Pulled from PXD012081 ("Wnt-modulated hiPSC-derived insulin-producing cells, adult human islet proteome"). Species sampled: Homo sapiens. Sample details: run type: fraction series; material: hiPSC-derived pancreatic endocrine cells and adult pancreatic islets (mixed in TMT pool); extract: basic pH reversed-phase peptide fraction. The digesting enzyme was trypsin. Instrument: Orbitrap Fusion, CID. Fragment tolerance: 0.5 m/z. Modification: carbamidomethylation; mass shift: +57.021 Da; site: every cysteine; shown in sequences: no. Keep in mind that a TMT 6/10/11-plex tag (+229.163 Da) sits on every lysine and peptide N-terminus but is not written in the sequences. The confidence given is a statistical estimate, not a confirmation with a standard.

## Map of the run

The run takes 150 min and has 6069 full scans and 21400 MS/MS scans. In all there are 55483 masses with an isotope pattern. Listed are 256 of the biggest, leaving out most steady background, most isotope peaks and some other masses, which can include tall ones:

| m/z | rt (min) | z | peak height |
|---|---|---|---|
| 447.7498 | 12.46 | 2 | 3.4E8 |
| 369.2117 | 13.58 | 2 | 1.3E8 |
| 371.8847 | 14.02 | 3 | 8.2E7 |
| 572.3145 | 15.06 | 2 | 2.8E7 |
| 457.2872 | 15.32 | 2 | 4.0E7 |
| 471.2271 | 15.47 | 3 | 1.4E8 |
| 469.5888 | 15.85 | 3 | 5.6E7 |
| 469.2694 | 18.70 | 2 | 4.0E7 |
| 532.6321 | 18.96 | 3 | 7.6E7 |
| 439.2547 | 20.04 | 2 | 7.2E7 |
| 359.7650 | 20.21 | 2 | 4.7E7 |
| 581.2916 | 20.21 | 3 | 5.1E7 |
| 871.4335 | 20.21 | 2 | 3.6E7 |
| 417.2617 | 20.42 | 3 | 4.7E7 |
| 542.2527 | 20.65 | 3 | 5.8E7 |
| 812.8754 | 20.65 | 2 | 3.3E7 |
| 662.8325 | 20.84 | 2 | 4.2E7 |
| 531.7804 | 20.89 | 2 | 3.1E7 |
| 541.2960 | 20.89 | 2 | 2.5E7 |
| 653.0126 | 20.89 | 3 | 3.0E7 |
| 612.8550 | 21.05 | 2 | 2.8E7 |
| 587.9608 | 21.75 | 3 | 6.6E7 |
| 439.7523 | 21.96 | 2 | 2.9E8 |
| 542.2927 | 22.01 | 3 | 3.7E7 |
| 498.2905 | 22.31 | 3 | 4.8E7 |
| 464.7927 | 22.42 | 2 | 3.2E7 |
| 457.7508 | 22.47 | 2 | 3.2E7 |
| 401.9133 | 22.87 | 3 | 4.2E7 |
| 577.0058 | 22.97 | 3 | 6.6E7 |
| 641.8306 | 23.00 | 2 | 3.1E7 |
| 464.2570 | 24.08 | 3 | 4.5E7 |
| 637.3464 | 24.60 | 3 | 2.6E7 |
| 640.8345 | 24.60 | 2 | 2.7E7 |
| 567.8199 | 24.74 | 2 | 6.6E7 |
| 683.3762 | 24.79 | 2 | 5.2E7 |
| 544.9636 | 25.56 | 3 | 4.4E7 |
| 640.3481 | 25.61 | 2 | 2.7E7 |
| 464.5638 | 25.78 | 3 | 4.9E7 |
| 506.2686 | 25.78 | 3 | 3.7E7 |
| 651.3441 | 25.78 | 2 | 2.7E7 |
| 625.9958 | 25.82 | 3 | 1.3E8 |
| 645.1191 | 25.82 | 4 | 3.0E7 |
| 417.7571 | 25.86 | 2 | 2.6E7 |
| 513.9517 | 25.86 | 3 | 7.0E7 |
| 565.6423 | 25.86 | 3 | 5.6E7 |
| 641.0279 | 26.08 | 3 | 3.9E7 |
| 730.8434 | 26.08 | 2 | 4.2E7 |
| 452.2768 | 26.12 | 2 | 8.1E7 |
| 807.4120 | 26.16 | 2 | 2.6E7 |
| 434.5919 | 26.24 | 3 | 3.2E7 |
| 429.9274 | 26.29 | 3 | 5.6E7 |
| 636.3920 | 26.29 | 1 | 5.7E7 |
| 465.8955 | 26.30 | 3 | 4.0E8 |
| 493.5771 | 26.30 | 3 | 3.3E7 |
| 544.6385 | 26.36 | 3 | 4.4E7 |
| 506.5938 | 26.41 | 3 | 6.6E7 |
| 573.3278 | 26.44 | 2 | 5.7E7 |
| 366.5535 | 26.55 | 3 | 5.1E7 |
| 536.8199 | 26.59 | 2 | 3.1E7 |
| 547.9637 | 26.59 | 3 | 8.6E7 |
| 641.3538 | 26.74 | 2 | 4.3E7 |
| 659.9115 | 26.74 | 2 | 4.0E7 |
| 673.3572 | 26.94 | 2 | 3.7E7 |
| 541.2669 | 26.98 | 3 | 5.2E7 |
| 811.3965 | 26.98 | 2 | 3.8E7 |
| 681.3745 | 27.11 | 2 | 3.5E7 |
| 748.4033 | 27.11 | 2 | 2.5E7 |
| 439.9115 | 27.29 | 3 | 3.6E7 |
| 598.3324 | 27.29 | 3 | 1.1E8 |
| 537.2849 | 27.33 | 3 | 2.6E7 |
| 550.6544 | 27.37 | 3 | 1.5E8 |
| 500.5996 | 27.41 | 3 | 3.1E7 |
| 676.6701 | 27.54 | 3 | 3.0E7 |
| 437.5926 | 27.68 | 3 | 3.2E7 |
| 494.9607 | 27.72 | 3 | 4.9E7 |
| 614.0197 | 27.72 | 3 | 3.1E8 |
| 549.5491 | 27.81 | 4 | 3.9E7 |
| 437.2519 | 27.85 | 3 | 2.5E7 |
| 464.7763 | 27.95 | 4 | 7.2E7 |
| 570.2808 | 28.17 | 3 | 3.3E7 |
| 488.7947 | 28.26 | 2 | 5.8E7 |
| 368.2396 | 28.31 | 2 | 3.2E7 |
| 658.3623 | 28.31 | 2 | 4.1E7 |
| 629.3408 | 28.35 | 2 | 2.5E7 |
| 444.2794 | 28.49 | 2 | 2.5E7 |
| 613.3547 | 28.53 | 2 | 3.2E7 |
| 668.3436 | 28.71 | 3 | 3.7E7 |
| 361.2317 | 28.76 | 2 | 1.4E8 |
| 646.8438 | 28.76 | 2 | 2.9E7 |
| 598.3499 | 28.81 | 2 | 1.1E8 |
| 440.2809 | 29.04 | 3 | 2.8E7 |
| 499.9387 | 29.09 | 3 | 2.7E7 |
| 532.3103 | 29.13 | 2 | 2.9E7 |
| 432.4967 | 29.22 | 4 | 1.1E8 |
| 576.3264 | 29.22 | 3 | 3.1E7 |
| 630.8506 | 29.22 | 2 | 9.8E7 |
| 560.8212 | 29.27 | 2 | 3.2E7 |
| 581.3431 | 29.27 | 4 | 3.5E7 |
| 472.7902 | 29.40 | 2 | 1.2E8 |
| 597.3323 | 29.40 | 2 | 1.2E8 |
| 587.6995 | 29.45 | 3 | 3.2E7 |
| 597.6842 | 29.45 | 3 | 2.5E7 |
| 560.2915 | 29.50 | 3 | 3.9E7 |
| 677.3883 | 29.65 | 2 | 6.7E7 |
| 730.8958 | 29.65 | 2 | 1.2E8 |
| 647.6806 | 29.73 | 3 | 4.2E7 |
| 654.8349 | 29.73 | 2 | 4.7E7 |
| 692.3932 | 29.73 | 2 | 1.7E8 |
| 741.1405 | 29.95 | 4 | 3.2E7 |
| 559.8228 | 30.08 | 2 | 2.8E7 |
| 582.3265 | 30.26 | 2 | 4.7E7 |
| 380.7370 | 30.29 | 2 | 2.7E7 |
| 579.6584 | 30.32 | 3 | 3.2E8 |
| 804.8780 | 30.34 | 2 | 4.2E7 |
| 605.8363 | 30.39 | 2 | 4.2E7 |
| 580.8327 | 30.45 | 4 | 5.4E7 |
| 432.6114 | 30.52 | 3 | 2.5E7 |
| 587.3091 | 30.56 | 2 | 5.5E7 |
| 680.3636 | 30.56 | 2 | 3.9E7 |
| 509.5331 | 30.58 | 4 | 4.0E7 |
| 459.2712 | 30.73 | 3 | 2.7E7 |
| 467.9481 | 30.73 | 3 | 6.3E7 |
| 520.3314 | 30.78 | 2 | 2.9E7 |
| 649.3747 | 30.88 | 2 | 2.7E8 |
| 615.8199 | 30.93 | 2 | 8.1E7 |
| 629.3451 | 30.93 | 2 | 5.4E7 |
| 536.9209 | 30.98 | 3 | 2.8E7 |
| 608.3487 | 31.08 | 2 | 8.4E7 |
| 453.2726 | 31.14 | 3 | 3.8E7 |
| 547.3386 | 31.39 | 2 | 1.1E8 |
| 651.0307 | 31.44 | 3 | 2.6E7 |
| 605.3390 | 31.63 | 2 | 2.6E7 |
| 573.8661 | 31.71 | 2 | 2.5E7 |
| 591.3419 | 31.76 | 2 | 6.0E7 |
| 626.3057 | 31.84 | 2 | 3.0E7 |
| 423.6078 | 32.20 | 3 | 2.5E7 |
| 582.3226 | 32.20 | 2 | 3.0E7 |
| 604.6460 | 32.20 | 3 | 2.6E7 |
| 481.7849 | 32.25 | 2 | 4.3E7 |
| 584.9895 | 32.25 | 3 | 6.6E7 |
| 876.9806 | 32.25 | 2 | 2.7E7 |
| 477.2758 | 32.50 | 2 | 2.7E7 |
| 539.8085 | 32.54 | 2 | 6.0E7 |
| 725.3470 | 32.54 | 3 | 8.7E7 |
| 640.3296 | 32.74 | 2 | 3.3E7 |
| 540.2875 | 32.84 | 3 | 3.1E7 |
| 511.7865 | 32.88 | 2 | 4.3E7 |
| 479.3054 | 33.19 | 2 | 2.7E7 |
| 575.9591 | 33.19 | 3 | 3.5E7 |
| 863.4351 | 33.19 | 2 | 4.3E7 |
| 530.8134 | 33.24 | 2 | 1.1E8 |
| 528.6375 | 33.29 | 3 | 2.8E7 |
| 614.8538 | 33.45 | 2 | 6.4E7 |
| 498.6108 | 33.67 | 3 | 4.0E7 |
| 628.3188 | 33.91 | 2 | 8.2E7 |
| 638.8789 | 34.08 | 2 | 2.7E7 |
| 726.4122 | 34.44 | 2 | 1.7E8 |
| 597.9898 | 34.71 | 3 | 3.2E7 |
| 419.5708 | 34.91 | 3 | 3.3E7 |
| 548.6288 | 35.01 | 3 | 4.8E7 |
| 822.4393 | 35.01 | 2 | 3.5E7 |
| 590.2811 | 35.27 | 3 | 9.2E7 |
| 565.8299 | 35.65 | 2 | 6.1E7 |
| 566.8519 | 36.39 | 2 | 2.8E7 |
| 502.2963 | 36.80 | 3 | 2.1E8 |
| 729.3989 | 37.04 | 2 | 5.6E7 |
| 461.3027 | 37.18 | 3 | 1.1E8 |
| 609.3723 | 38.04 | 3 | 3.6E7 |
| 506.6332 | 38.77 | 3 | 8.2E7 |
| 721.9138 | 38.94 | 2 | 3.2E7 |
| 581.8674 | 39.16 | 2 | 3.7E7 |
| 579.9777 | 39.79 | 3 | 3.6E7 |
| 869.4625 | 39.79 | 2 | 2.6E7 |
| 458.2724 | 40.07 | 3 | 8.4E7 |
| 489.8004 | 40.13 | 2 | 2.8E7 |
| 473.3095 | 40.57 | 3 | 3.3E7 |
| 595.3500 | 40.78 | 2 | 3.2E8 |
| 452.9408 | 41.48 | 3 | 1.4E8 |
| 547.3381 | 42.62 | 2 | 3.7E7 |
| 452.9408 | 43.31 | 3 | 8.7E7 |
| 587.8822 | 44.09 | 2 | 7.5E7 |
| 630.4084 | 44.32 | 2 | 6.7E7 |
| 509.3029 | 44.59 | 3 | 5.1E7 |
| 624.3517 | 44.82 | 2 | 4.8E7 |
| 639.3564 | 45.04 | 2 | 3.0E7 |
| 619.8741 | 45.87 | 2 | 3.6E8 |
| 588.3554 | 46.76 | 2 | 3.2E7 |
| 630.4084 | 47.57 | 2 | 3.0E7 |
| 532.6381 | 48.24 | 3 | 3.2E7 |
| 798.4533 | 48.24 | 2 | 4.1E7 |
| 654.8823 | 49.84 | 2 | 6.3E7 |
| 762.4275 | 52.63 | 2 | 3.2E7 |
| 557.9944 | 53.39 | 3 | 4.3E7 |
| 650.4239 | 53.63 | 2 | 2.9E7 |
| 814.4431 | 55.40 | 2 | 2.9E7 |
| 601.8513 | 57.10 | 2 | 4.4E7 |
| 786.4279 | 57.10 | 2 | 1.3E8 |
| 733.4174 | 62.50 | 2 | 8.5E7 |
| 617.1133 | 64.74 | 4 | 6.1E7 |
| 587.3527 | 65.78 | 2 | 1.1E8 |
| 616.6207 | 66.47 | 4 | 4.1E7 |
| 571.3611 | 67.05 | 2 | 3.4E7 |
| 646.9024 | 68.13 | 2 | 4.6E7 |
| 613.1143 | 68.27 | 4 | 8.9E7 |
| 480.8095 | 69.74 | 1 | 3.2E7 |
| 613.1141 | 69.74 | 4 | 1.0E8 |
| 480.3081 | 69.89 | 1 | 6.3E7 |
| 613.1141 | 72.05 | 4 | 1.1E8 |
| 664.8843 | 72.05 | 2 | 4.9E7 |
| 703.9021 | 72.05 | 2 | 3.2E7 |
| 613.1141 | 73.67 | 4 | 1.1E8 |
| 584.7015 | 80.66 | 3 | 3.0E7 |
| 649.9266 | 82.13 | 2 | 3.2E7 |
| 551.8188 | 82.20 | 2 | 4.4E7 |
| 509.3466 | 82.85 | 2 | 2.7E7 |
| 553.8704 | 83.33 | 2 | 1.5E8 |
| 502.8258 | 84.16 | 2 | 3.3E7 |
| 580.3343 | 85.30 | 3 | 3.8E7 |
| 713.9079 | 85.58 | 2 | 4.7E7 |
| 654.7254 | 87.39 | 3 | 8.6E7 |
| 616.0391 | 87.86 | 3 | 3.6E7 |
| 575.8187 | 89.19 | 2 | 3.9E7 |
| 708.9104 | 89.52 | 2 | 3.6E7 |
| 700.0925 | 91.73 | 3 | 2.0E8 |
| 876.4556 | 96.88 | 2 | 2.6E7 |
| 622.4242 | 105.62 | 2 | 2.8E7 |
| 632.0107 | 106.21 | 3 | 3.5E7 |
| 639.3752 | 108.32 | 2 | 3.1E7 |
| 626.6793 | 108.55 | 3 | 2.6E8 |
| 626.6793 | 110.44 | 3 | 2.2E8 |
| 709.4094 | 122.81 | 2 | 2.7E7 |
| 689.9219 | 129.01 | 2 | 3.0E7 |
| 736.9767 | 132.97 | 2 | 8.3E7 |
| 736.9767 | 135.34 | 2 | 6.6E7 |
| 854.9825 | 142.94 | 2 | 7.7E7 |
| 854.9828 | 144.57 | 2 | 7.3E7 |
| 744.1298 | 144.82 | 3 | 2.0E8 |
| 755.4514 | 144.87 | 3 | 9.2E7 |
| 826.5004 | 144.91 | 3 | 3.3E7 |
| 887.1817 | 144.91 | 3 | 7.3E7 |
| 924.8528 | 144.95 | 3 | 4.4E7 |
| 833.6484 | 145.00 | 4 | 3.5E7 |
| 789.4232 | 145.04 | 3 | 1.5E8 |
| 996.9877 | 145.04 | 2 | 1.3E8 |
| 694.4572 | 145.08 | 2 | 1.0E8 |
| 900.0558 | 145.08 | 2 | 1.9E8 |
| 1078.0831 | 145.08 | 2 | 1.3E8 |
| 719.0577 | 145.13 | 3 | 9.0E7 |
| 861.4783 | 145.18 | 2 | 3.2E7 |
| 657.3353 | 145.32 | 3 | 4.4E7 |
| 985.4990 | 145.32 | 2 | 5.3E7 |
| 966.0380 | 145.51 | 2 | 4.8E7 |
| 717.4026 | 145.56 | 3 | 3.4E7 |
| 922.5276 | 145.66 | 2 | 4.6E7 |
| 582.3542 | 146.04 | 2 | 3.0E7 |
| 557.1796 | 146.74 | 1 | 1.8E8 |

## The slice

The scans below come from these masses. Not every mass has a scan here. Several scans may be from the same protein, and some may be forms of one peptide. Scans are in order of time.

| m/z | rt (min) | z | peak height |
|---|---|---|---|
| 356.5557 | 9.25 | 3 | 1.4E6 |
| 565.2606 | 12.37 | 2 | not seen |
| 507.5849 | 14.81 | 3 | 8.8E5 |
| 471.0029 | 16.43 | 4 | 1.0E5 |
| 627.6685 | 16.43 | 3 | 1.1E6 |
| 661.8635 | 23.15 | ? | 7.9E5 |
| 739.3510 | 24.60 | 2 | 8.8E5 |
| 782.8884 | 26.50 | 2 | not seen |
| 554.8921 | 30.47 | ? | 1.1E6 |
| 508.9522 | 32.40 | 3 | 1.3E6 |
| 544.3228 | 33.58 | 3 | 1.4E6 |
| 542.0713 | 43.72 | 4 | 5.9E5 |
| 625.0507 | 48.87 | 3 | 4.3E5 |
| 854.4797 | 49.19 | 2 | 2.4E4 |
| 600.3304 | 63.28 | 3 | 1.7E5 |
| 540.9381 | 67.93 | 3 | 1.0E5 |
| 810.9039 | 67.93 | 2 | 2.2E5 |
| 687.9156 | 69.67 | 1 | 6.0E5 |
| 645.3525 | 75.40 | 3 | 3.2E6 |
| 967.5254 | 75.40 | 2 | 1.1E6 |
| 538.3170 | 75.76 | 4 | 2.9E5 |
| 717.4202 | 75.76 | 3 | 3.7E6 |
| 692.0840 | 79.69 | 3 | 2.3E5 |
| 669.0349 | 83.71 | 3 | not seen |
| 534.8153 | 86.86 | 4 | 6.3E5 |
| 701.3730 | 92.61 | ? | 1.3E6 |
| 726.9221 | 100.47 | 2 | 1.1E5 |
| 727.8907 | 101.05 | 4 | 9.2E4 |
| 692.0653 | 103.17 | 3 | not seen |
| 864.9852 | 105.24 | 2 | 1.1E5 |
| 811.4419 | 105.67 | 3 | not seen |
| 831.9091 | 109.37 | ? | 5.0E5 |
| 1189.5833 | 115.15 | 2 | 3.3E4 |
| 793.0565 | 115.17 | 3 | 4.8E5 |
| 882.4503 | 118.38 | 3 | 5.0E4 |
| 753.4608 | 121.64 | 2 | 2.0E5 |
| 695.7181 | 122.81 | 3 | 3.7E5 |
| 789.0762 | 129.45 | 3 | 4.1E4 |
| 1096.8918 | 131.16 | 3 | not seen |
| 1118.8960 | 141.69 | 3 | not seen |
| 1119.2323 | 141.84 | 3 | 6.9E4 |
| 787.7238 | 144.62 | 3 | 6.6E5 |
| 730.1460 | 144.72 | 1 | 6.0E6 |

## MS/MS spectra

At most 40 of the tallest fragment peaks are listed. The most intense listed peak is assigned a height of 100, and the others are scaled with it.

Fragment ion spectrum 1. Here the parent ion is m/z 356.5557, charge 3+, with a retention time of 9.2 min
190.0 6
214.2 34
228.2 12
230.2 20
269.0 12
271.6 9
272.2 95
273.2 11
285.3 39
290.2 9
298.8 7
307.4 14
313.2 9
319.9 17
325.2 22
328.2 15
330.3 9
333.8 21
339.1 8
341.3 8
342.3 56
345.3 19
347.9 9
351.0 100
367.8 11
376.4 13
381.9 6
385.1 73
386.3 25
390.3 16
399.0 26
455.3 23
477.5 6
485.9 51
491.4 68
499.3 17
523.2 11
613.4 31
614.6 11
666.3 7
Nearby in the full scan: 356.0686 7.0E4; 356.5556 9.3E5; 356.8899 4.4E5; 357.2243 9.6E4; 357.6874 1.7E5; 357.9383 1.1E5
Possible peptides:
1. RLPAPER	possible, 40%
2. IRPPAER	possible, 40%
Protein: FOXL2 neighbor protein (FOXL2NB, Q6ZUU3), if the peptide is right
Peak annotations for the leading candidate: 285.3 = y5++; 298.8 = b3++; 325.2 = b4-H2O++; 351.0 = precursor-H2O+++; 499.3 = b2

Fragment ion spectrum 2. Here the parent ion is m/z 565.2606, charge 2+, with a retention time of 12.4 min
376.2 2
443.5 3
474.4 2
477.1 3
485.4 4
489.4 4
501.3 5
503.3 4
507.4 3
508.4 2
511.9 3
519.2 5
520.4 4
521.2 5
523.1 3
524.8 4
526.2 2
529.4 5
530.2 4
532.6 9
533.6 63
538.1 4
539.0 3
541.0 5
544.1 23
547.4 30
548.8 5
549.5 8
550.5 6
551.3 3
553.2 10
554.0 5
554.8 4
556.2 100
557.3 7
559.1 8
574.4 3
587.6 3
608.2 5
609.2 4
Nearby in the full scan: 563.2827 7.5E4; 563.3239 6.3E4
Possible peptides: no confident match

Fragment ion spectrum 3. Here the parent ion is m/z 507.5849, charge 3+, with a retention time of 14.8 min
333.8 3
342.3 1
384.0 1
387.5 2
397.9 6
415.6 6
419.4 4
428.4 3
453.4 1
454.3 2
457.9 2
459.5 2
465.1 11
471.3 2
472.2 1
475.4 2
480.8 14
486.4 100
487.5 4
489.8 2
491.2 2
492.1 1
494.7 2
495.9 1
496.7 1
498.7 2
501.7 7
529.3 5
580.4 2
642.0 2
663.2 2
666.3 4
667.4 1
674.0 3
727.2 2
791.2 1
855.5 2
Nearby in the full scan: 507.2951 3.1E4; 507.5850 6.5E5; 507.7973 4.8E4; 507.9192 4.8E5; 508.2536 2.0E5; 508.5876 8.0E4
Possible peptides:
1. VSIHQM[+15.9949]EM[+15.9949]ER	confident, 98%
Protein: DNA replication complex GINS protein SLD5 (GINS4, Q9BRT9)
Peak annotations: 333.8 = b4++; 397.9 = b5++; 428.4 = y6++; 501.7 = precursor-H2O+++; 529.3 = b3; 666.3 = b4; 667.4 = b4 isotope; 674.0 = b9++; 727.2 = y5

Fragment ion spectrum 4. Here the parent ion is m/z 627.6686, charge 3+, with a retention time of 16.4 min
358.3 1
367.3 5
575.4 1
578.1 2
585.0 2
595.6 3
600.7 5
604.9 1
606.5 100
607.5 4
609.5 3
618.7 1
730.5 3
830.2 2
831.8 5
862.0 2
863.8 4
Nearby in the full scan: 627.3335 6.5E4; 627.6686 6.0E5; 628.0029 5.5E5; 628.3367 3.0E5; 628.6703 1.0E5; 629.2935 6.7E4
Possible peptides:
1. QLESAQM[+15.9949]DSNRK	probable, 90%
Protein: Kinesin heavy chain isoform 5C (KIF5C, O60282)
Peak annotations: 367.3 = y4++; 609.5 = b9-H2O++; 730.5 = a5

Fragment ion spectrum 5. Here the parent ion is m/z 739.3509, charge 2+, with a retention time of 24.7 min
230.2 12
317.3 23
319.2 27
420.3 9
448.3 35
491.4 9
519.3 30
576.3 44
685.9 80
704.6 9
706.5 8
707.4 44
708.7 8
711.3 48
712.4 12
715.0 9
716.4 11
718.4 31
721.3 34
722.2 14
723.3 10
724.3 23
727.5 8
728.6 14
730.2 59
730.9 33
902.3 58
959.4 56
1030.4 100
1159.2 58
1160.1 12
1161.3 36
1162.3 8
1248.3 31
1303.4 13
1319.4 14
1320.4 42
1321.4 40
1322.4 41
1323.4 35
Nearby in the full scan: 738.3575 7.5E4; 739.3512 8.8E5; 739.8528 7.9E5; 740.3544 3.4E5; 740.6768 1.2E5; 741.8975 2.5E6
Possible peptides:
1. SMAGYYQESGR	confident, 99%
Protein: ATP-dependent DNA helicase Q5 (RECQL5, O94762)
Peak annotations: 317.3 = b1; 319.2 = y3; 420.3 = a2; 448.3 = y4 or b2; 491.4 = a3; 519.3 = b3; 576.3 = y5 or b4; 730.2 = precursor-H2O++; 902.3 = y7; 959.4 = y8; 1030.4 = y9; 1161.3 = y10; 1162.3 = y10 isotope; 1303.4 = b10

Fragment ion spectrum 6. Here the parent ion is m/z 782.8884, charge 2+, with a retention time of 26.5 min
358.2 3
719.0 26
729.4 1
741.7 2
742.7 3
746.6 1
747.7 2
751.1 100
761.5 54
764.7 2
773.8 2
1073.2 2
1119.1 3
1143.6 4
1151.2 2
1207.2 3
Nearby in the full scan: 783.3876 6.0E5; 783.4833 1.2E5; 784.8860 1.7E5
Possible peptides:
1. QPAEM[+15.9949]AAELGM[+15.9949]R	possible, 60%
Protein: Pleckstrin homology domain-containing family J member 1 (PLEKHJ1, Q9NW61), if the peptide is right
Peak annotations: 358.2 = b1; 773.8 = precursor-H2O++; 1073.2 = b8; 1207.2 = y11

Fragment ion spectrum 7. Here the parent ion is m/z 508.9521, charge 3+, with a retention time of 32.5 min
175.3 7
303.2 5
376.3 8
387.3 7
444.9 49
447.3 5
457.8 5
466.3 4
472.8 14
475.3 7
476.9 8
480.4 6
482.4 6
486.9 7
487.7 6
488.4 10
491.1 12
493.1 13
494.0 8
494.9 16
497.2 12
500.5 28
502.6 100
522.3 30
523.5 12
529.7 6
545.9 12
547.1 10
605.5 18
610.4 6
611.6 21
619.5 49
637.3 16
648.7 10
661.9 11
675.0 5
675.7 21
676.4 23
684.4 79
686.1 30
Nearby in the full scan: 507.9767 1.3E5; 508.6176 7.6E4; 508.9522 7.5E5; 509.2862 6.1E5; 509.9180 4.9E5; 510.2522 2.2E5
Possible peptides:
1. GKEDDSFLR	confident, 99%
Protein: DNA-directed RNA polymerase I subunit RPA2 (POLR1B, Q9H9Y6)
Peak annotations: 387.3 = b3++; 444.9 = b4++; 502.6 = b5++; 522.3 = y4; 523.5 = y4 isotope; 545.9 = b6++; 619.5 = b7++; 637.3 = y5

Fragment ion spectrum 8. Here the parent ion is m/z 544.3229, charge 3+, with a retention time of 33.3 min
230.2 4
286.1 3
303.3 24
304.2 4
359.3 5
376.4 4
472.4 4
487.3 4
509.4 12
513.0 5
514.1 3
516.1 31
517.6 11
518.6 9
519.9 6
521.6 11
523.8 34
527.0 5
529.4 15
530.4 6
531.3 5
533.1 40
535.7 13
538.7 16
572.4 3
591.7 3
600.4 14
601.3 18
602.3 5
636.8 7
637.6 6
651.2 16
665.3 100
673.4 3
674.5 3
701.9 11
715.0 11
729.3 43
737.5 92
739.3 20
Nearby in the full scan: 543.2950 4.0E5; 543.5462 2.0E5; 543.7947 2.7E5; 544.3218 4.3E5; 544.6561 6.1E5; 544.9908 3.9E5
Possible peptides:
1. ELELQKEQR	possible, 50%
2. EIEQQIKER	unlikely, 10%
3. ELQKELQER	unlikely, 5%
Protein: Spectrin alpha chain, non-erythrocytic 1 (SPTAN1, Q13813), if the peptide is right
Peak annotations for the leading candidate: 286.1 = y2-NH3; 303.3 = y2; 359.3 = b1; 472.4 = b2; 516.1 = y6++; 538.7 = precursor-H2O+++; 600.4 = b6++; 601.3 = b3; 602.3 = b3 isotope; 636.8 = y8++; 665.3 = b7++; 729.3 = b8++

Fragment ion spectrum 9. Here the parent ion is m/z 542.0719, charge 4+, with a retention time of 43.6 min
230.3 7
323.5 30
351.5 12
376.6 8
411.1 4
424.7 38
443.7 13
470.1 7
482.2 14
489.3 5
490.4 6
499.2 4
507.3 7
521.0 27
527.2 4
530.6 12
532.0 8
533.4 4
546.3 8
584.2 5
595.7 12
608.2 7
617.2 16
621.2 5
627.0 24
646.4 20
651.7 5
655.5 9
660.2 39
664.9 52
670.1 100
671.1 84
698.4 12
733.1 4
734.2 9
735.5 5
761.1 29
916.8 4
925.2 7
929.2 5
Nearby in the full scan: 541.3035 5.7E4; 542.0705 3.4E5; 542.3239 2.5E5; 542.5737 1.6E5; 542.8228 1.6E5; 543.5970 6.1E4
Possible peptides:
1. NKFNQVESDKLR	confident, 99%
Protein: Polypeptide N-acetylgalactosaminyltransferase 2 (GALNT2, Q10471)
Peak annotations: 323.5 = y3++; 351.5 = b2++; 424.7 = b3++ or y5++; 482.2 = b4++; 595.7 = b6++; 608.2 = y11+++; 627.0 = b10+++; 660.2 = b7++; 733.1 = y10++; 761.1 = b9++

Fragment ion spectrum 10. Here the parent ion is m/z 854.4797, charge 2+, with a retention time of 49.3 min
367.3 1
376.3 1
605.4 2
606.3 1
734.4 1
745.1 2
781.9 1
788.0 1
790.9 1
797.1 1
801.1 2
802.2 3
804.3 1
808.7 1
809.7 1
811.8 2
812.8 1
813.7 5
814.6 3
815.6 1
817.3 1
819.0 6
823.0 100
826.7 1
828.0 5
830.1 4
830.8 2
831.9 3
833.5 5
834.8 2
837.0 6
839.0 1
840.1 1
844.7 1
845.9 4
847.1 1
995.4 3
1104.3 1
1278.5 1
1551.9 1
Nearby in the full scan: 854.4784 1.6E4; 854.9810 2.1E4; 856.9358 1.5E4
Possible peptides:
1. HSM[+15.9949]LFIEASAK	probable, 90%
Protein: Ras-related protein Rab-18 (RAB18, Q9NP72)
Peak annotations: 605.4 = y4; 833.5 = a5

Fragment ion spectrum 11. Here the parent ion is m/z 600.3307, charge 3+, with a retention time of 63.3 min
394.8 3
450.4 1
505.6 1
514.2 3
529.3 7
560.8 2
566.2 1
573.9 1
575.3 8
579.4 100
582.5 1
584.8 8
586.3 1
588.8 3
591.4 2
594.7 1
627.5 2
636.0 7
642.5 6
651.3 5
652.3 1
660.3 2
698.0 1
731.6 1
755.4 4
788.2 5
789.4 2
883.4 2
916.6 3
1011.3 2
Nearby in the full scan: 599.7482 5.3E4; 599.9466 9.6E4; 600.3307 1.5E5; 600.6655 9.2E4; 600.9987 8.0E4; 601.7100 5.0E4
Possible peptides:
1. ALDLLQQHANQYR	confident, 99%
Protein: Zinc finger protein 608 (ZNF608, Q9ULD9)
Peak annotations: 394.8 = y6++; 529.3 = b3; 575.3 = b8++; 579.4 = y9++; 636.0 = y10++; 642.5 = b4; 651.3 = y5; 652.3 = y5 isotope; 755.4 = b5; 788.2 = y6; 883.4 = b6; 916.6 = y7

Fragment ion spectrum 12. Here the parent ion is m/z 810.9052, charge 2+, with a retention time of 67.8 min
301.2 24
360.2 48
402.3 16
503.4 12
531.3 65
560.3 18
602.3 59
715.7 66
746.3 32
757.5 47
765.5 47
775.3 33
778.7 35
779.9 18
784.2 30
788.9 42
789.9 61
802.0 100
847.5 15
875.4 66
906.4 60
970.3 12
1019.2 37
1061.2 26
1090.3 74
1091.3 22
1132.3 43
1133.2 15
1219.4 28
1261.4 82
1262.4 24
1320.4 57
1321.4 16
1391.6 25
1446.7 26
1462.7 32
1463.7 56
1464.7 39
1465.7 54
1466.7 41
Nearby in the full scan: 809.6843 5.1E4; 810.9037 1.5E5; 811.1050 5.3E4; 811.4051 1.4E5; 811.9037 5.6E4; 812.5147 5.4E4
Possible peptides:
1. ATEALCWAEGQR	confident, 99%
Protein: U3 small nucleolar RNA-associated protein 4 homolog (UTP4, Q969X6)
Peak annotations: 301.2 = b1; 360.2 = y3; 402.3 = b2; 503.4 = a3; 531.3 = b3; 560.3 = y5; 602.3 = b4; 746.3 = y6; 802.0 = precursor-H2O++; 875.4 = b6; 906.4 = y7; 1019.2 = y8; 1061.2 = b7; 1090.3 = y9; 1091.3 = y9 isotope; 1132.3 = b8; 1133.2 = b8 isotope; 1219.4 = y10; 1261.4 = b9; 1262.4 = b9 isotope; 1320.4 = y11; 1321.4 = y11 isotope; 1446.7 = b11

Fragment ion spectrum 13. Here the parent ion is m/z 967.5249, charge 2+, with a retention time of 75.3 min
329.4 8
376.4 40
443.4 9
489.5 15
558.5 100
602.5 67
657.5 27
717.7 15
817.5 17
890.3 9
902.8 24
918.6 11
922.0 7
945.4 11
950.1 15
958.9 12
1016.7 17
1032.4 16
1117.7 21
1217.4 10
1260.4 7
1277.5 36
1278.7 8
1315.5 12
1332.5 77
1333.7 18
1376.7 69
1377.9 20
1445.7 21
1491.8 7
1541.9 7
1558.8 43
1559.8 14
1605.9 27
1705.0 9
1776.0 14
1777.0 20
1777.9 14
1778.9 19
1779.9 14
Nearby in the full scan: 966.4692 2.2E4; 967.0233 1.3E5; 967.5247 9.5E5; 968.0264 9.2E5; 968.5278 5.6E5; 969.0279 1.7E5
Possible peptides:
1. VNDVCTNGQDLIK	confident, 99%
Protein: Spectrin alpha chain, non-erythrocytic 1 (SPTAN1, Q13813)
Peak annotations: 329.4 = b1; 376.4 = y1; 443.4 = b2; 489.5 = y2; 558.5 = b3; 602.5 = y3; 657.5 = b4; 717.7 = y4; 817.5 = b5; 902.8 = y6; 918.6 = b6; 958.9 = precursor-H2O++; 1016.7 = y7; 1032.4 = b7; 1117.7 = y8; 1277.5 = y9; 1332.5 = b10; 1333.7 = b10 isotope; 1376.7 = y10; 1377.9 = y10 isotope; 1445.7 = b11; 1491.8 = y11; 1541.9 = b12-NH3; 1558.8 = b12; 1559.8 = b12 isotope; 1605.9 = y12

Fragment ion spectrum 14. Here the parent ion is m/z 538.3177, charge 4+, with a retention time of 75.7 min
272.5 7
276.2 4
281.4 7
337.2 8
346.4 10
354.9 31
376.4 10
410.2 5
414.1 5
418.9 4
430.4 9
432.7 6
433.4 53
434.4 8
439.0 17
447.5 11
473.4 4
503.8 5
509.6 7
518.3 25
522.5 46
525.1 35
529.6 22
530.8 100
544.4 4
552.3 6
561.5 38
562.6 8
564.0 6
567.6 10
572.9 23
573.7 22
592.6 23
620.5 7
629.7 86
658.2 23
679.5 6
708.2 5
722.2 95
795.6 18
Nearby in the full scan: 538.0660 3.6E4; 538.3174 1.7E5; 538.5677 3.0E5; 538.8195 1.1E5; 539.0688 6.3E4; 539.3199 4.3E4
Possible peptides:
1. LDKDLTIGQM[+15.9949]QGK	confident, 99%
Protein: Protein phosphatase methylesterase 1 (PPME1, Q9Y570)
Peak annotations: 281.4 = y3++; 354.9 = y4++; 376.4 = y1; 418.9 = y5++; 430.4 = a2; 433.4 = y2; 434.4 = y2 isotope; 447.5 = y6++; 503.8 = y7++; 522.5 = b5++; 544.4 = y3-NH3; 561.5 = y3; 562.6 = y3 isotope; 572.9 = b6++; 629.7 = b7++; 658.2 = b8++; 722.2 = b9++; 795.6 = b10++

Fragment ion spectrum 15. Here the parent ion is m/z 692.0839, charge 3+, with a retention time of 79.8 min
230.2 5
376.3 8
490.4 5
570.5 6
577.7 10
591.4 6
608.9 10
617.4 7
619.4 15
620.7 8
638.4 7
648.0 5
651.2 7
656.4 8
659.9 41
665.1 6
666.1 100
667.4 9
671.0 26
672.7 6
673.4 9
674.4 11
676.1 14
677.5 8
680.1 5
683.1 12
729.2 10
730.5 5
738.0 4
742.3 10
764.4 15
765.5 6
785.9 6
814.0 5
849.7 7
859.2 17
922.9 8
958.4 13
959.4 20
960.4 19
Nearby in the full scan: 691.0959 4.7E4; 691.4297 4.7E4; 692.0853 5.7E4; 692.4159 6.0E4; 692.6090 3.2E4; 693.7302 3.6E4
Possible peptides:
1. QLEEEKEILQK	probable, 90%
Protein: Centromere protein F (CENPF, P49454)
Peak annotations: 376.3 = y1; 608.9 = y6++; 617.4 = y3; 672.7 = b7++; 673.4 = y7++; 729.2 = b4 or b8++; 730.5 = y4; 738.0 = y8++; 785.9 = b9++; 859.2 = y10++

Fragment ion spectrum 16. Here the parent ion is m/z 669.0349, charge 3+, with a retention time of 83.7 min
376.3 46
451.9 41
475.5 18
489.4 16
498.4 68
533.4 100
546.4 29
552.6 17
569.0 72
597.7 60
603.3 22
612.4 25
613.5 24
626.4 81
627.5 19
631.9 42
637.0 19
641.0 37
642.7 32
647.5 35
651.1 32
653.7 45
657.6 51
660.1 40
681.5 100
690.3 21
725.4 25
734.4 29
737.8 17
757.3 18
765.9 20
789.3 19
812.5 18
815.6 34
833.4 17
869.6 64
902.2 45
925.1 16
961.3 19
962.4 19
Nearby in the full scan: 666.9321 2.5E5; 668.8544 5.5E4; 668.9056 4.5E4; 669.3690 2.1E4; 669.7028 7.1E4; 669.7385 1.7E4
Possible peptides:
1. STQQDIYAGSVQPILR	confident, 99%
Protein: Kinesin-like protein KIF22 (KIF22, Q14807)
Peak annotations: 498.4 = y4; 546.4 = b3; 552.6 = y10++; 569.0 = b8++; 597.7 = b9++; 626.4 = y5; 627.5 = y5 isotope; 631.9 = b10-H2O++; 641.0 = b10++; 681.5 = b11-H2O++; 690.3 = b11++; 725.4 = y6; 789.3 = b5; 812.5 = y7; 869.6 = y8

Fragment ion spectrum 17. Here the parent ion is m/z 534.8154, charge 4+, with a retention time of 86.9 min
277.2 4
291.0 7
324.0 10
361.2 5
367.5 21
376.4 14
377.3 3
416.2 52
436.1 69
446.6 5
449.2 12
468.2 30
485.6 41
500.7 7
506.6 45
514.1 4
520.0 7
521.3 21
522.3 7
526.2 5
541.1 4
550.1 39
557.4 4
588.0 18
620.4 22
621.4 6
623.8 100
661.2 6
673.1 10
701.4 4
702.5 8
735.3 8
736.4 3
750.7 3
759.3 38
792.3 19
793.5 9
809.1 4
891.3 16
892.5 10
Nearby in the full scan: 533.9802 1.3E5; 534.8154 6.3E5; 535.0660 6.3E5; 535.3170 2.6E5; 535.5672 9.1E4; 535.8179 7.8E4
Possible peptides: no reliable match

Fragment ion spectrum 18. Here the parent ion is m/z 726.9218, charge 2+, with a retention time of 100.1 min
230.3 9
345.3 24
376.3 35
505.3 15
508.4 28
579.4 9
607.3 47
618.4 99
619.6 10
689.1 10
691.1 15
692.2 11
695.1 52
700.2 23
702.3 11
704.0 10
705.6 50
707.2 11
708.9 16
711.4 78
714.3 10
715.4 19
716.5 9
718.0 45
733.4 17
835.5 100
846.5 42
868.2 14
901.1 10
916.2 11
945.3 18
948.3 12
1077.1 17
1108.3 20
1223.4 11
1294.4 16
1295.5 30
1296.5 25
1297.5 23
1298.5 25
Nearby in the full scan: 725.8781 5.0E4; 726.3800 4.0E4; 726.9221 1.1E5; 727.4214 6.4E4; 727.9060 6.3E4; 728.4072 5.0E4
Possible peptides:
1. DYVIDLEK	confident, 99%
Protein: DNA replication complex GINS protein SLD5 (GINS4, Q9BRT9)
Peak annotations: 345.3 = b1; 376.3 = y1; 505.3 = y2; 508.4 = b2; 579.4 = a3; 607.3 = b3; 618.4 = y3; 702.3 = b4-H2O; 715.4 = y4-H2O; 716.5 = y4-H2O isotope; 718.0 = precursor-H2O++; 733.4 = y4; 835.5 = b5; 846.5 = y5; 945.3 = y6; 948.3 = b6

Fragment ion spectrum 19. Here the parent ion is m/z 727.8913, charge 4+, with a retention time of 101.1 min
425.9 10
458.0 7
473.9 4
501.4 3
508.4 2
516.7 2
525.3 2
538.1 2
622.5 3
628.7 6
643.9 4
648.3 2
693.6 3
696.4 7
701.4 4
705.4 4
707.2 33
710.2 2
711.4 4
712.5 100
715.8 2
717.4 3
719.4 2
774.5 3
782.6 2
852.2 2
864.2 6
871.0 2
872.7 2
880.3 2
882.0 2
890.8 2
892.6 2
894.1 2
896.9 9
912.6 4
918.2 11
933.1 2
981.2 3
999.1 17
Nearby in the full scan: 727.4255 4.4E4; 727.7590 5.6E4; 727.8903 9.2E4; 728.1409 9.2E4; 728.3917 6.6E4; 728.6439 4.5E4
Possible peptides:
1. TAVFGFETSEAKGPDGM[+15.9949]ALPRPR	probable, 90%
Protein: Major vault protein (MVP, Q14764)
Peak annotations: 501.4 = b3; 648.3 = b4; 705.4 = b5; 864.2 = b12++

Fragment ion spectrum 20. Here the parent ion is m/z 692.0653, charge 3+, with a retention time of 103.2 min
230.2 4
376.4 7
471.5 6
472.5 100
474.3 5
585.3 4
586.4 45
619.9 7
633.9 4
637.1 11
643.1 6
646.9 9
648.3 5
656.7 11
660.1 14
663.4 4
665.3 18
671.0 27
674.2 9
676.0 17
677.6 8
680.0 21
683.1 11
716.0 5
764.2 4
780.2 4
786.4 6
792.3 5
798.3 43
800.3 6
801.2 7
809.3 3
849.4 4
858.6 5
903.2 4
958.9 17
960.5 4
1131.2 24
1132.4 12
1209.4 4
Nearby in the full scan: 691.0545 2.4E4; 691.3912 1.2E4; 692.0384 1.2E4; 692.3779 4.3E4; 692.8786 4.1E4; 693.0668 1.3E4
Possible peptides:
1. EDWNEIDPIKK	confident, 98%
Protein: Polypeptide N-acetylgalactosaminyltransferase 2 (GALNT2, Q10471)
Peak annotations: 376.4 = y1; 472.5 = y8+++ or y4++; 474.3 = b2; 586.4 = y6++; 660.1 = b3; 671.0 = b9++; 801.2 = y9++; 849.4 = y10-H2O++; 858.6 = y10++; 903.2 = b5; 1131.2 = b7; 1132.4 = b7 isotope

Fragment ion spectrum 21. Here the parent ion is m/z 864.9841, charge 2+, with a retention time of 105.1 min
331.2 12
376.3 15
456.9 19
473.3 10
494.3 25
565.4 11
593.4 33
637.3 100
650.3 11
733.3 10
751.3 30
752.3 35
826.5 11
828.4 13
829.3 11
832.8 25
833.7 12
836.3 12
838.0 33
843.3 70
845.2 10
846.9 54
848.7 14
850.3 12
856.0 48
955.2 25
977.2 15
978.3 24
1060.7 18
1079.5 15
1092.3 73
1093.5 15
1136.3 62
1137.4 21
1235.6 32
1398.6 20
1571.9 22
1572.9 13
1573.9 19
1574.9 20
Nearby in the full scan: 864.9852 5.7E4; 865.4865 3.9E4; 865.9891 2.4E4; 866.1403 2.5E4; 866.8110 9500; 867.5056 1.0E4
Possible peptides:
1. TYVGTLLDCTK	confident, 99%
Protein: Zinc finger protein 608 (ZNF608, Q9ULD9)
Peak annotations: 331.2 = b1; 376.3 = y1; 494.3 = b2; 565.4 = a3; 593.4 = b3; 637.3 = y3; 650.3 = b4; 733.3 = b5-H2O; 751.3 = b5; 752.3 = y4; 836.3 = a6; 856.0 = precursor-H2O++; 978.3 = y6; 1079.5 = y7; 1092.3 = b8; 1093.5 = b8 isotope; 1136.3 = y8; 1137.4 = y8 isotope; 1235.6 = y9; 1398.6 = y10

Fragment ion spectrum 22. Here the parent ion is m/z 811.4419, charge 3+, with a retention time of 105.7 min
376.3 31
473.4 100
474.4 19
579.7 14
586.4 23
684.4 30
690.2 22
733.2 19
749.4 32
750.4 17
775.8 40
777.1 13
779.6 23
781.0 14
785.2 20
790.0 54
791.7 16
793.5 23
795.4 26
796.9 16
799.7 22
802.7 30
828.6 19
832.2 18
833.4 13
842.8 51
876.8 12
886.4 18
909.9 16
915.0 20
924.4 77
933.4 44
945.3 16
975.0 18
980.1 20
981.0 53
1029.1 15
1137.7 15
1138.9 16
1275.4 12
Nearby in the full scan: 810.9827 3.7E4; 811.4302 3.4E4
Possible peptides:
1. ATSDEVLQSDLSAHYIPK	confident, 99%
Protein: Protein phosphatase 1E (PPM1E, Q8WY54)
Peak annotations: 376.3 = y1; 473.4 = y2; 474.4 = y2 isotope; 586.4 = y3; 733.2 = b5; 749.4 = y4; 750.4 = y4 isotope; 832.2 = b6; 842.8 = b14++; 886.4 = y5; 915.0 = y14++ or b15-H2O++; 924.4 = b15++; 981.0 = b16++; 1029.1 = b17++; 1275.4 = b10

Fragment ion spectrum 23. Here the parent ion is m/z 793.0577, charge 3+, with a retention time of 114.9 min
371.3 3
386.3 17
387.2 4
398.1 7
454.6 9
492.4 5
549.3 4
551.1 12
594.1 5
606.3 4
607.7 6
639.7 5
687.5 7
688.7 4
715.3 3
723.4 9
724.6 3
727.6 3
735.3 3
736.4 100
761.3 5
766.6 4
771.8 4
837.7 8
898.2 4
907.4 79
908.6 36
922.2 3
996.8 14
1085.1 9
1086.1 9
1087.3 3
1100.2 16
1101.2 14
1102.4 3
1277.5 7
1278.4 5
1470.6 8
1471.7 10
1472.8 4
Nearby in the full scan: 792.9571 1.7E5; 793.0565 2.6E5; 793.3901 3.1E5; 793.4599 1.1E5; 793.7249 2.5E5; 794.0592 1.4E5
Possible peptides:
1. TTYQALPCLPSM[+15.9949]YGYPNR	probable, 90%
Protein: Coatomer subunit alpha (COPA, P53621)
Peak annotations: 386.3 = y3; 387.2 = y3 isotope; 454.6 = b6++; 549.3 = y4; 551.1 = y9++; 606.3 = y5; 687.5 = y11++; 723.4 = b4; 907.4 = b6; 908.6 = b6 isotope; 996.8 = b15++; 1100.2 = y9; 1101.2 = y9 isotope; 1277.5 = b9; 1278.4 = b9 isotope; 1470.6 = y12

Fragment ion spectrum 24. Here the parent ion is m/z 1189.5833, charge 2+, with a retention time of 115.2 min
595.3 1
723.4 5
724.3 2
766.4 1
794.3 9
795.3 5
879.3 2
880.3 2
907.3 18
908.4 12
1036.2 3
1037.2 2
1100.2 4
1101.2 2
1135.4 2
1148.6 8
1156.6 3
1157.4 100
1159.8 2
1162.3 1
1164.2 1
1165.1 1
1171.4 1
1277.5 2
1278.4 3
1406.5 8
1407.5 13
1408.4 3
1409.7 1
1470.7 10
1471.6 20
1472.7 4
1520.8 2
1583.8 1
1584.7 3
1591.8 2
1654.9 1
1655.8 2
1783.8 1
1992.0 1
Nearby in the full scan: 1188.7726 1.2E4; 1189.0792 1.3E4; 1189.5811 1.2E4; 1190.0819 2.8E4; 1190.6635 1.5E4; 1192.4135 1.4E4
Possible peptides:
1. TTYQALPCLPSM[+15.9949]YGYPNR with an M+1 precursor	likely, 80%
2. TTYQALPCLP[+15.9949]SMYGYPNR with an M+1 precursor	unlikely, 5%
Protein: Coatomer subunit alpha (COPA, P53621)
Peak annotations for the leading candidate: 723.4 = b4; 724.3 = b4 isotope; 794.3 = b5; 795.3 = b5 isotope; 907.3 = b6; 908.4 = b6 isotope; 1100.2 = y9; 1101.2 = y9 isotope; 1277.5 = b9; 1470.7 = y12

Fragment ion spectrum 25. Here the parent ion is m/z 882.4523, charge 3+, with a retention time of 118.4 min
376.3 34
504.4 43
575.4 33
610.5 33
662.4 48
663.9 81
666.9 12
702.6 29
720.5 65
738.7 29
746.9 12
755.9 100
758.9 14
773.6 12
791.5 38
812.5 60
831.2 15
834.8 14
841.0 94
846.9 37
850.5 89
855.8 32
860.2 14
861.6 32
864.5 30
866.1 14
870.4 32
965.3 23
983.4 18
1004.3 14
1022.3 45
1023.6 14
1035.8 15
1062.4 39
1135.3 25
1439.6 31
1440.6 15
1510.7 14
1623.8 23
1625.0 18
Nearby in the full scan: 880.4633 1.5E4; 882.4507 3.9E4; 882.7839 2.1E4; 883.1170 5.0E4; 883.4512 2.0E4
Possible peptides:
1. SFCSM[+31.9898]AGPNLIAIGSSESAQK	likely, 80%
Protein: N(G),N(G)-dimethylarginine dimethylaminohydrolase 1 (DDAH1, O94760), if the peptide is right
Peak annotations: 376.3 = y1; 504.4 = y2; 575.4 = y3; 662.4 = y4; 663.9 = b10++; 720.5 = b11++; 746.9 = b12-H2O++; 755.9 = b12++; 791.5 = y5; 812.5 = b13++; 841.0 = b14++; 965.3 = y7; 983.4 = b17-H2O++; 1035.8 = b18++; 1135.3 = b20++; 1439.6 = b11; 1440.6 = b11 isotope; 1510.7 = b12; 1623.8 = b13; 1625.0 = b13 isotope

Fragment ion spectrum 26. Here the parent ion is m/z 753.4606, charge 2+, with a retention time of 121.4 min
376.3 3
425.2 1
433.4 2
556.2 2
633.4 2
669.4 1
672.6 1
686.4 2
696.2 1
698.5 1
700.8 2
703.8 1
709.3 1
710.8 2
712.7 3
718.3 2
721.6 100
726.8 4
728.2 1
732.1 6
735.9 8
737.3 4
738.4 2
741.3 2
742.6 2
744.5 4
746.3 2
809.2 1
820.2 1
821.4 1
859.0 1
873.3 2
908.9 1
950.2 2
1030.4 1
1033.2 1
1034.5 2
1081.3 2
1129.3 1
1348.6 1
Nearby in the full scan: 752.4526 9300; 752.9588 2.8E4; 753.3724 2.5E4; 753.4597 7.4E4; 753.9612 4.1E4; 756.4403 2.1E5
Possible peptides:
1. M[+15.9949]VGNLLSLGK	probable, 90%
Protein: F-box only protein 21 (FBXO21, O94952)
Peak annotations: 376.3 = y1; 633.4 = y4; 744.5 = precursor-H2O++

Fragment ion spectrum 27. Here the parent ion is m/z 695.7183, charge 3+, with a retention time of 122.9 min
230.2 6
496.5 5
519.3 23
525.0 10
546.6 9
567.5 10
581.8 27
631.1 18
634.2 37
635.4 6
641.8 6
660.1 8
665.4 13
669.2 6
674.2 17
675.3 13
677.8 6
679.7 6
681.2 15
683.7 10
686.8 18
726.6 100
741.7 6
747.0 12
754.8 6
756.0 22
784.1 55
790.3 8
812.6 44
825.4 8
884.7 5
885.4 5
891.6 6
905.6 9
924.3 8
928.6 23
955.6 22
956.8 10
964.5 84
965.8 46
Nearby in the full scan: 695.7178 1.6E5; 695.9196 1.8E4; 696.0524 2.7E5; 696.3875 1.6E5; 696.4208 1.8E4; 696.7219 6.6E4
Possible peptides:
1. SSDDKGIVSYLWTR	confident, 99%
Protein: Dyslexia-associated protein KIAA0319-like protein (KIAA0319L, Q8IZA0)
Peak annotations: 496.5 = b5++; 519.3 = b3 or y8++; 525.0 = b6++; 581.8 = b7++; 631.1 = b8++; 634.2 = b4; 635.4 = b4 isotope; 665.4 = b9-H2O++; 674.2 = b9++; 726.6 = y10++; 747.0 = b10-H2O++; 756.0 = b10++; 784.1 = y11++; 812.6 = b11++; 825.4 = y6; 885.4 = y13++; 905.6 = b12++; 924.3 = y7

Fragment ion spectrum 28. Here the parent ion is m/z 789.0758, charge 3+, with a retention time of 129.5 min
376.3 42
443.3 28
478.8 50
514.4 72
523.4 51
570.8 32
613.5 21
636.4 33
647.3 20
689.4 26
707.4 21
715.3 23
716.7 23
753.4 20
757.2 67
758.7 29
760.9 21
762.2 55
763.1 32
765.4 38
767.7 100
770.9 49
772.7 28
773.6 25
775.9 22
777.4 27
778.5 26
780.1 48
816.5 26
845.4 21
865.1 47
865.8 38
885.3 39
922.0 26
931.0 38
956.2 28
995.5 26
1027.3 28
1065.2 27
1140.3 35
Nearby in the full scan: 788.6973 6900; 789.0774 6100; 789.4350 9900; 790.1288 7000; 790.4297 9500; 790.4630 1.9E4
Possible peptides:
1. ELNEAVAALCGDQEIM[+15.9949]K	confident, 99%
Protein: Centromere protein F (CENPF, P49454)
Peak annotations: 376.3 = y1; 443.3 = b6++; 514.4 = b8++; 523.4 = y2; 570.8 = b9++; 613.5 = y8++; 636.4 = y3; 715.3 = b4; 765.4 = y4; 865.1 = b14++; 885.3 = b6; 922.0 = b15++; 956.2 = b7; 1027.3 = b8; 1065.2 = y7; 1140.3 = b9

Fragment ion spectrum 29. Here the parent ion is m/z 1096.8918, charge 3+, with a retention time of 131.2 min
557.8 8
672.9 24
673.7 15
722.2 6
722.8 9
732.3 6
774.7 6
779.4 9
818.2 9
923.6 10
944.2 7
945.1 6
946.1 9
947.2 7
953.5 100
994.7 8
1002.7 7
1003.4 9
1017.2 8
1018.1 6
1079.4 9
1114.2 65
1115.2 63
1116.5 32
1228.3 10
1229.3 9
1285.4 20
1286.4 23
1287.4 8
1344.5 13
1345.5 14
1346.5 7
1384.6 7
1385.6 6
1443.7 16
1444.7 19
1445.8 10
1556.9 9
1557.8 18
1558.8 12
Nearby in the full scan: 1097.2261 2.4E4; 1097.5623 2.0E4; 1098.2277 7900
Possible peptides:
1. CISEVQANNVVLGQYVGNPD[-18.0106]GEGEATK	unlikely, 20%
2. CISEVQANNVVLGQYVGNPDGEGEAT[-18.0106]K	unlikely, 10%
3. CISEVQANNVVLGQYVGNPDGEGE[-18.0106]ATK	unlikely, 5%
Protein: Glucose-6-phosphate 1-dehydrogenase (G6PD, P11413), if the peptide is right
Peak annotations for the leading candidate: 557.8 = y9++; 672.9 = b10++; 722.2 = b11++; 774.7 = y13++; 818.2 = b5; 923.6 = y16++; 946.1 = b6; 947.2 = b6 isotope; 953.5 = b15++; 1002.7 = b16++; 1017.2 = y8 or b7; 1114.2 = y9; 1228.3 = y10; 1229.3 = y10 isotope; 1285.4 = y11; 1344.5 = b10; 1384.6 = y12; 1385.6 = y12 isotope; 1443.7 = b11; 1556.9 = b12

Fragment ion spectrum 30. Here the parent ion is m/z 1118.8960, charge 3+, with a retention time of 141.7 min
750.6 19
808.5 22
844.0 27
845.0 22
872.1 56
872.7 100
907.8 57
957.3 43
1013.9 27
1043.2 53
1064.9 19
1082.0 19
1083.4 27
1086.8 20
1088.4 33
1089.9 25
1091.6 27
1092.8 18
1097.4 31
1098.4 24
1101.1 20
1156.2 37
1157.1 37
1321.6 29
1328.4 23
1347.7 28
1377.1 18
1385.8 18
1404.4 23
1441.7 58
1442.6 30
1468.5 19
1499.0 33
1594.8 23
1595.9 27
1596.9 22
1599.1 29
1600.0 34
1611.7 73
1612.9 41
Possible peptides:
1. ELLQSQDVKEDAVLCCSMELQSTGR	confident, 99%
Protein: CBP80/20-dependent translation initiation factor (CTIF, O43310)
Peak annotations: 750.6 = b9++; 872.7 = b11++; 907.8 = b12++; 957.3 = b13++; 1013.9 = b14++; 1321.6 = y21++; 1328.4 = y11; 1347.7 = b19++; 1385.8 = y22++; 1404.4 = b20++; 1441.7 = y12; 1442.6 = y12 isotope; 1468.5 = b21++; 1499.0 = y24++; 1611.7 = y14; 1612.9 = y14 isotope

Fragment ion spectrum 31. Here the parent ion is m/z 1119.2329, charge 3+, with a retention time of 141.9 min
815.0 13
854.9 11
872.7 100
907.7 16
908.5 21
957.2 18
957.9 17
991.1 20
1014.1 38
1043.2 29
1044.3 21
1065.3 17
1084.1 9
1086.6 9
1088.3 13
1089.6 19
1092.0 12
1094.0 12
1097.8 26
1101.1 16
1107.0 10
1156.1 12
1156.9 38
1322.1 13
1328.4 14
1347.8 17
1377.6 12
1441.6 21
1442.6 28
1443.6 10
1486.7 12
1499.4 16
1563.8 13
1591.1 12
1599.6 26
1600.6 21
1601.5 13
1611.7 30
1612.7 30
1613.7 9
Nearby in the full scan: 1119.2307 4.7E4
Possible peptides:
1. ELLQSQDVKEDAVLCCSMELQSTGR with an M+1 precursor	probable, 90%
Protein: CBP80/20-dependent translation initiation factor (CTIF, O43310)
Peak annotations: 815.0 = b10++; 872.7 = b11++; 908.5 = b12++; 957.9 = b13++; 1014.1 = b14++; 1094.0 = b15++; 1107.0 = y17++; 1156.9 = y18++; 1328.4 = y11; 1347.8 = b19++; 1441.6 = y12; 1442.6 = y23++; 1591.1 = b24++; 1611.7 = y14; 1612.7 = y14 isotope

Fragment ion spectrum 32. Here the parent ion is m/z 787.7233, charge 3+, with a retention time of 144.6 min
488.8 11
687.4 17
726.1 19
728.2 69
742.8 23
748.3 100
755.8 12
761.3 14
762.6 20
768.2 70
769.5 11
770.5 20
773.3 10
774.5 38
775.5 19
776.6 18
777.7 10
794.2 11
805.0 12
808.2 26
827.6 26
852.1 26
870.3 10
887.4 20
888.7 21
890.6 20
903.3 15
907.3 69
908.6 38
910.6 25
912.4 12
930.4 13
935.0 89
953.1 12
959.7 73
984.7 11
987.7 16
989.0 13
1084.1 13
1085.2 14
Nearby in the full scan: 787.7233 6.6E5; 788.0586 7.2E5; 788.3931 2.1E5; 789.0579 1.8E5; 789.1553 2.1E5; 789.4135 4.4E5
Possible peptides:
1. TTYQALPCLPSMYGYPNR	probable, 90%
Protein: Coatomer subunit alpha (COPA, P53621)
Peak annotations: 728.2 = y12++; 769.5 = y6; 890.6 = b6-NH3; 907.3 = b14++ or b6; 1085.2 = b17-H2O++

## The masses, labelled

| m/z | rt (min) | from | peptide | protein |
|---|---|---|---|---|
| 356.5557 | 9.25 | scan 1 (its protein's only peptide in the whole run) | RLPAPER (only a guess) | FOXL2NB, if the peptide is right (rests on one peptide) |
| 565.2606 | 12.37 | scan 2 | unlabelled | - |
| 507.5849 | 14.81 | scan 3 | VSIHQM[+15.9949]EM[+15.9949]ER | GINS4 |
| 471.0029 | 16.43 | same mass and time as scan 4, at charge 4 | QLESAQM[+15.9949]DSNRK | KIF5C |
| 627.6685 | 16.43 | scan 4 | QLESAQM[+15.9949]DSNRK | KIF5C |
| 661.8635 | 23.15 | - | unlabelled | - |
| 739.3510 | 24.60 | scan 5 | SMAGYYQESGR | RECQL5 |
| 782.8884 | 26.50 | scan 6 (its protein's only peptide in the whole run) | QPAEM[+15.9949]AAELGM[+15.9949]R (uncertain) | PLEKHJ1, if the peptide is right (rests on one peptide) |
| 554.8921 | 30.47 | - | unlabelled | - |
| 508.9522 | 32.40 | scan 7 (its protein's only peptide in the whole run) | GKEDDSFLR | POLR1B (rests on one peptide) |
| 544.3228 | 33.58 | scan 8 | ELELQKEQR (uncertain) | SPTAN1, if the peptide is right |
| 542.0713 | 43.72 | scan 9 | NKFNQVESDKLR | GALNT2 |
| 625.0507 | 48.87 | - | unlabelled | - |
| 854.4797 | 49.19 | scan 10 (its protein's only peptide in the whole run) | HSM[+15.9949]LFIEASAK | RAB18 (rests on one peptide) |
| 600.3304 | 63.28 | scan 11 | ALDLLQQHANQYR | ZNF608 |
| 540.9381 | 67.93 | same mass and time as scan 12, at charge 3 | ATEALCWAEGQR | UTP4 |
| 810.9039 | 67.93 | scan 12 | ATEALCWAEGQR | UTP4 |
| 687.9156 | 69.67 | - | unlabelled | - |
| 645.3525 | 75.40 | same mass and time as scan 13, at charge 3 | VNDVCTNGQDLIK | SPTAN1 |
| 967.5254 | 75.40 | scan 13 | VNDVCTNGQDLIK | SPTAN1 |
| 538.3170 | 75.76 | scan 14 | LDKDLTIGQM[+15.9949]QGK | PPME1 |
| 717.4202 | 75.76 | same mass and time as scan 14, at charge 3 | LDKDLTIGQM[+15.9949]QGK | PPME1 |
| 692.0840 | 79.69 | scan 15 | QLEEEKEILQK | CENPF |
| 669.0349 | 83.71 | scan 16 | STQQDIYAGSVQPILR | KIF22 |
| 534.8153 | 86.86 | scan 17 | unlabelled | - |
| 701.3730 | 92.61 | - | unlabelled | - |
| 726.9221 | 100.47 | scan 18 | DYVIDLEK | GINS4 |
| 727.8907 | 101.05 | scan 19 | TAVFGFETSEAKGPDGM[+15.9949]ALPRPR | MVP |
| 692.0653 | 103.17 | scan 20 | EDWNEIDPIKK | GALNT2 |
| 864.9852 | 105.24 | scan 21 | TYVGTLLDCTK | ZNF608 |
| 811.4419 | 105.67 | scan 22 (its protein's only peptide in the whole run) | ATSDEVLQSDLSAHYIPK | PPM1E (rests on one peptide) |
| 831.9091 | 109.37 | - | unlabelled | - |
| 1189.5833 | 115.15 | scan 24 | TTYQALPCLPSM[+15.9949]YGYPNR with an M+1 precursor (site uncertain) | COPA |
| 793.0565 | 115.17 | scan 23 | TTYQALPCLPSM[+15.9949]YGYPNR | COPA |
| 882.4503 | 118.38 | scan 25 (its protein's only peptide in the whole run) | SFCSM[+31.9898]AGPNLIAIGSSESAQK (uncertain) | DDAH1, if the peptide is right (rests on one peptide) |
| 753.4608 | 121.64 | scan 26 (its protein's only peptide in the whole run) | M[+15.9949]VGNLLSLGK | FBXO21 (rests on one peptide) |
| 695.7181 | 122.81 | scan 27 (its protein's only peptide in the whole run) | SSDDKGIVSYLWTR | KIAA0319L (rests on one peptide) |
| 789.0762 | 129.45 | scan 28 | ELNEAVAALCGDQEIM[+15.9949]K | CENPF |
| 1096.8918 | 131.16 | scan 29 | CISEVQANNVVLGQYVGNPD[-18.0106]GEGEATK (only a guess) | G6PD, if the peptide is right |
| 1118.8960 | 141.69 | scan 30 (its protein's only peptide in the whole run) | ELLQSQDVKEDAVLCCSMELQSTGR | CTIF (rests on one peptide) |
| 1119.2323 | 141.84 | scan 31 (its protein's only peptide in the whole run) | ELLQSQDVKEDAVLCCSMELQSTGR with an M+1 precursor | CTIF (rests on one peptide) |
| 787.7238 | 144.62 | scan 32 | TTYQALPCLPSMYGYPNR | COPA |
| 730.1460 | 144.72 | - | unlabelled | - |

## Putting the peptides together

- Scans 3 and 18: 2 peptides of DNA replication complex GINS protein SLD5 (GINS4, Q9BRT9). These scans cover residues 75-84 and 193-200 of its 223 residues.
- Scans 9 and 20: 2 peptides of Polypeptide N-acetylgalactosaminyltransferase 2 (GALNT2, Q10471). These scans cover residues 43-53 and 102-113 of its 571 residues.
- Scans 11 and 21: 2 peptides of Zinc finger protein 608 (ZNF608, Q9ULD9). These scans cover residues 400-410 and 1415-1427 of its 1512 residues.
- Scans 15 and 28: 2 peptides of Centromere protein F (CENPF, P49454). These scans cover residues 2267-2283 and 2804-2814 of its 3114 residues.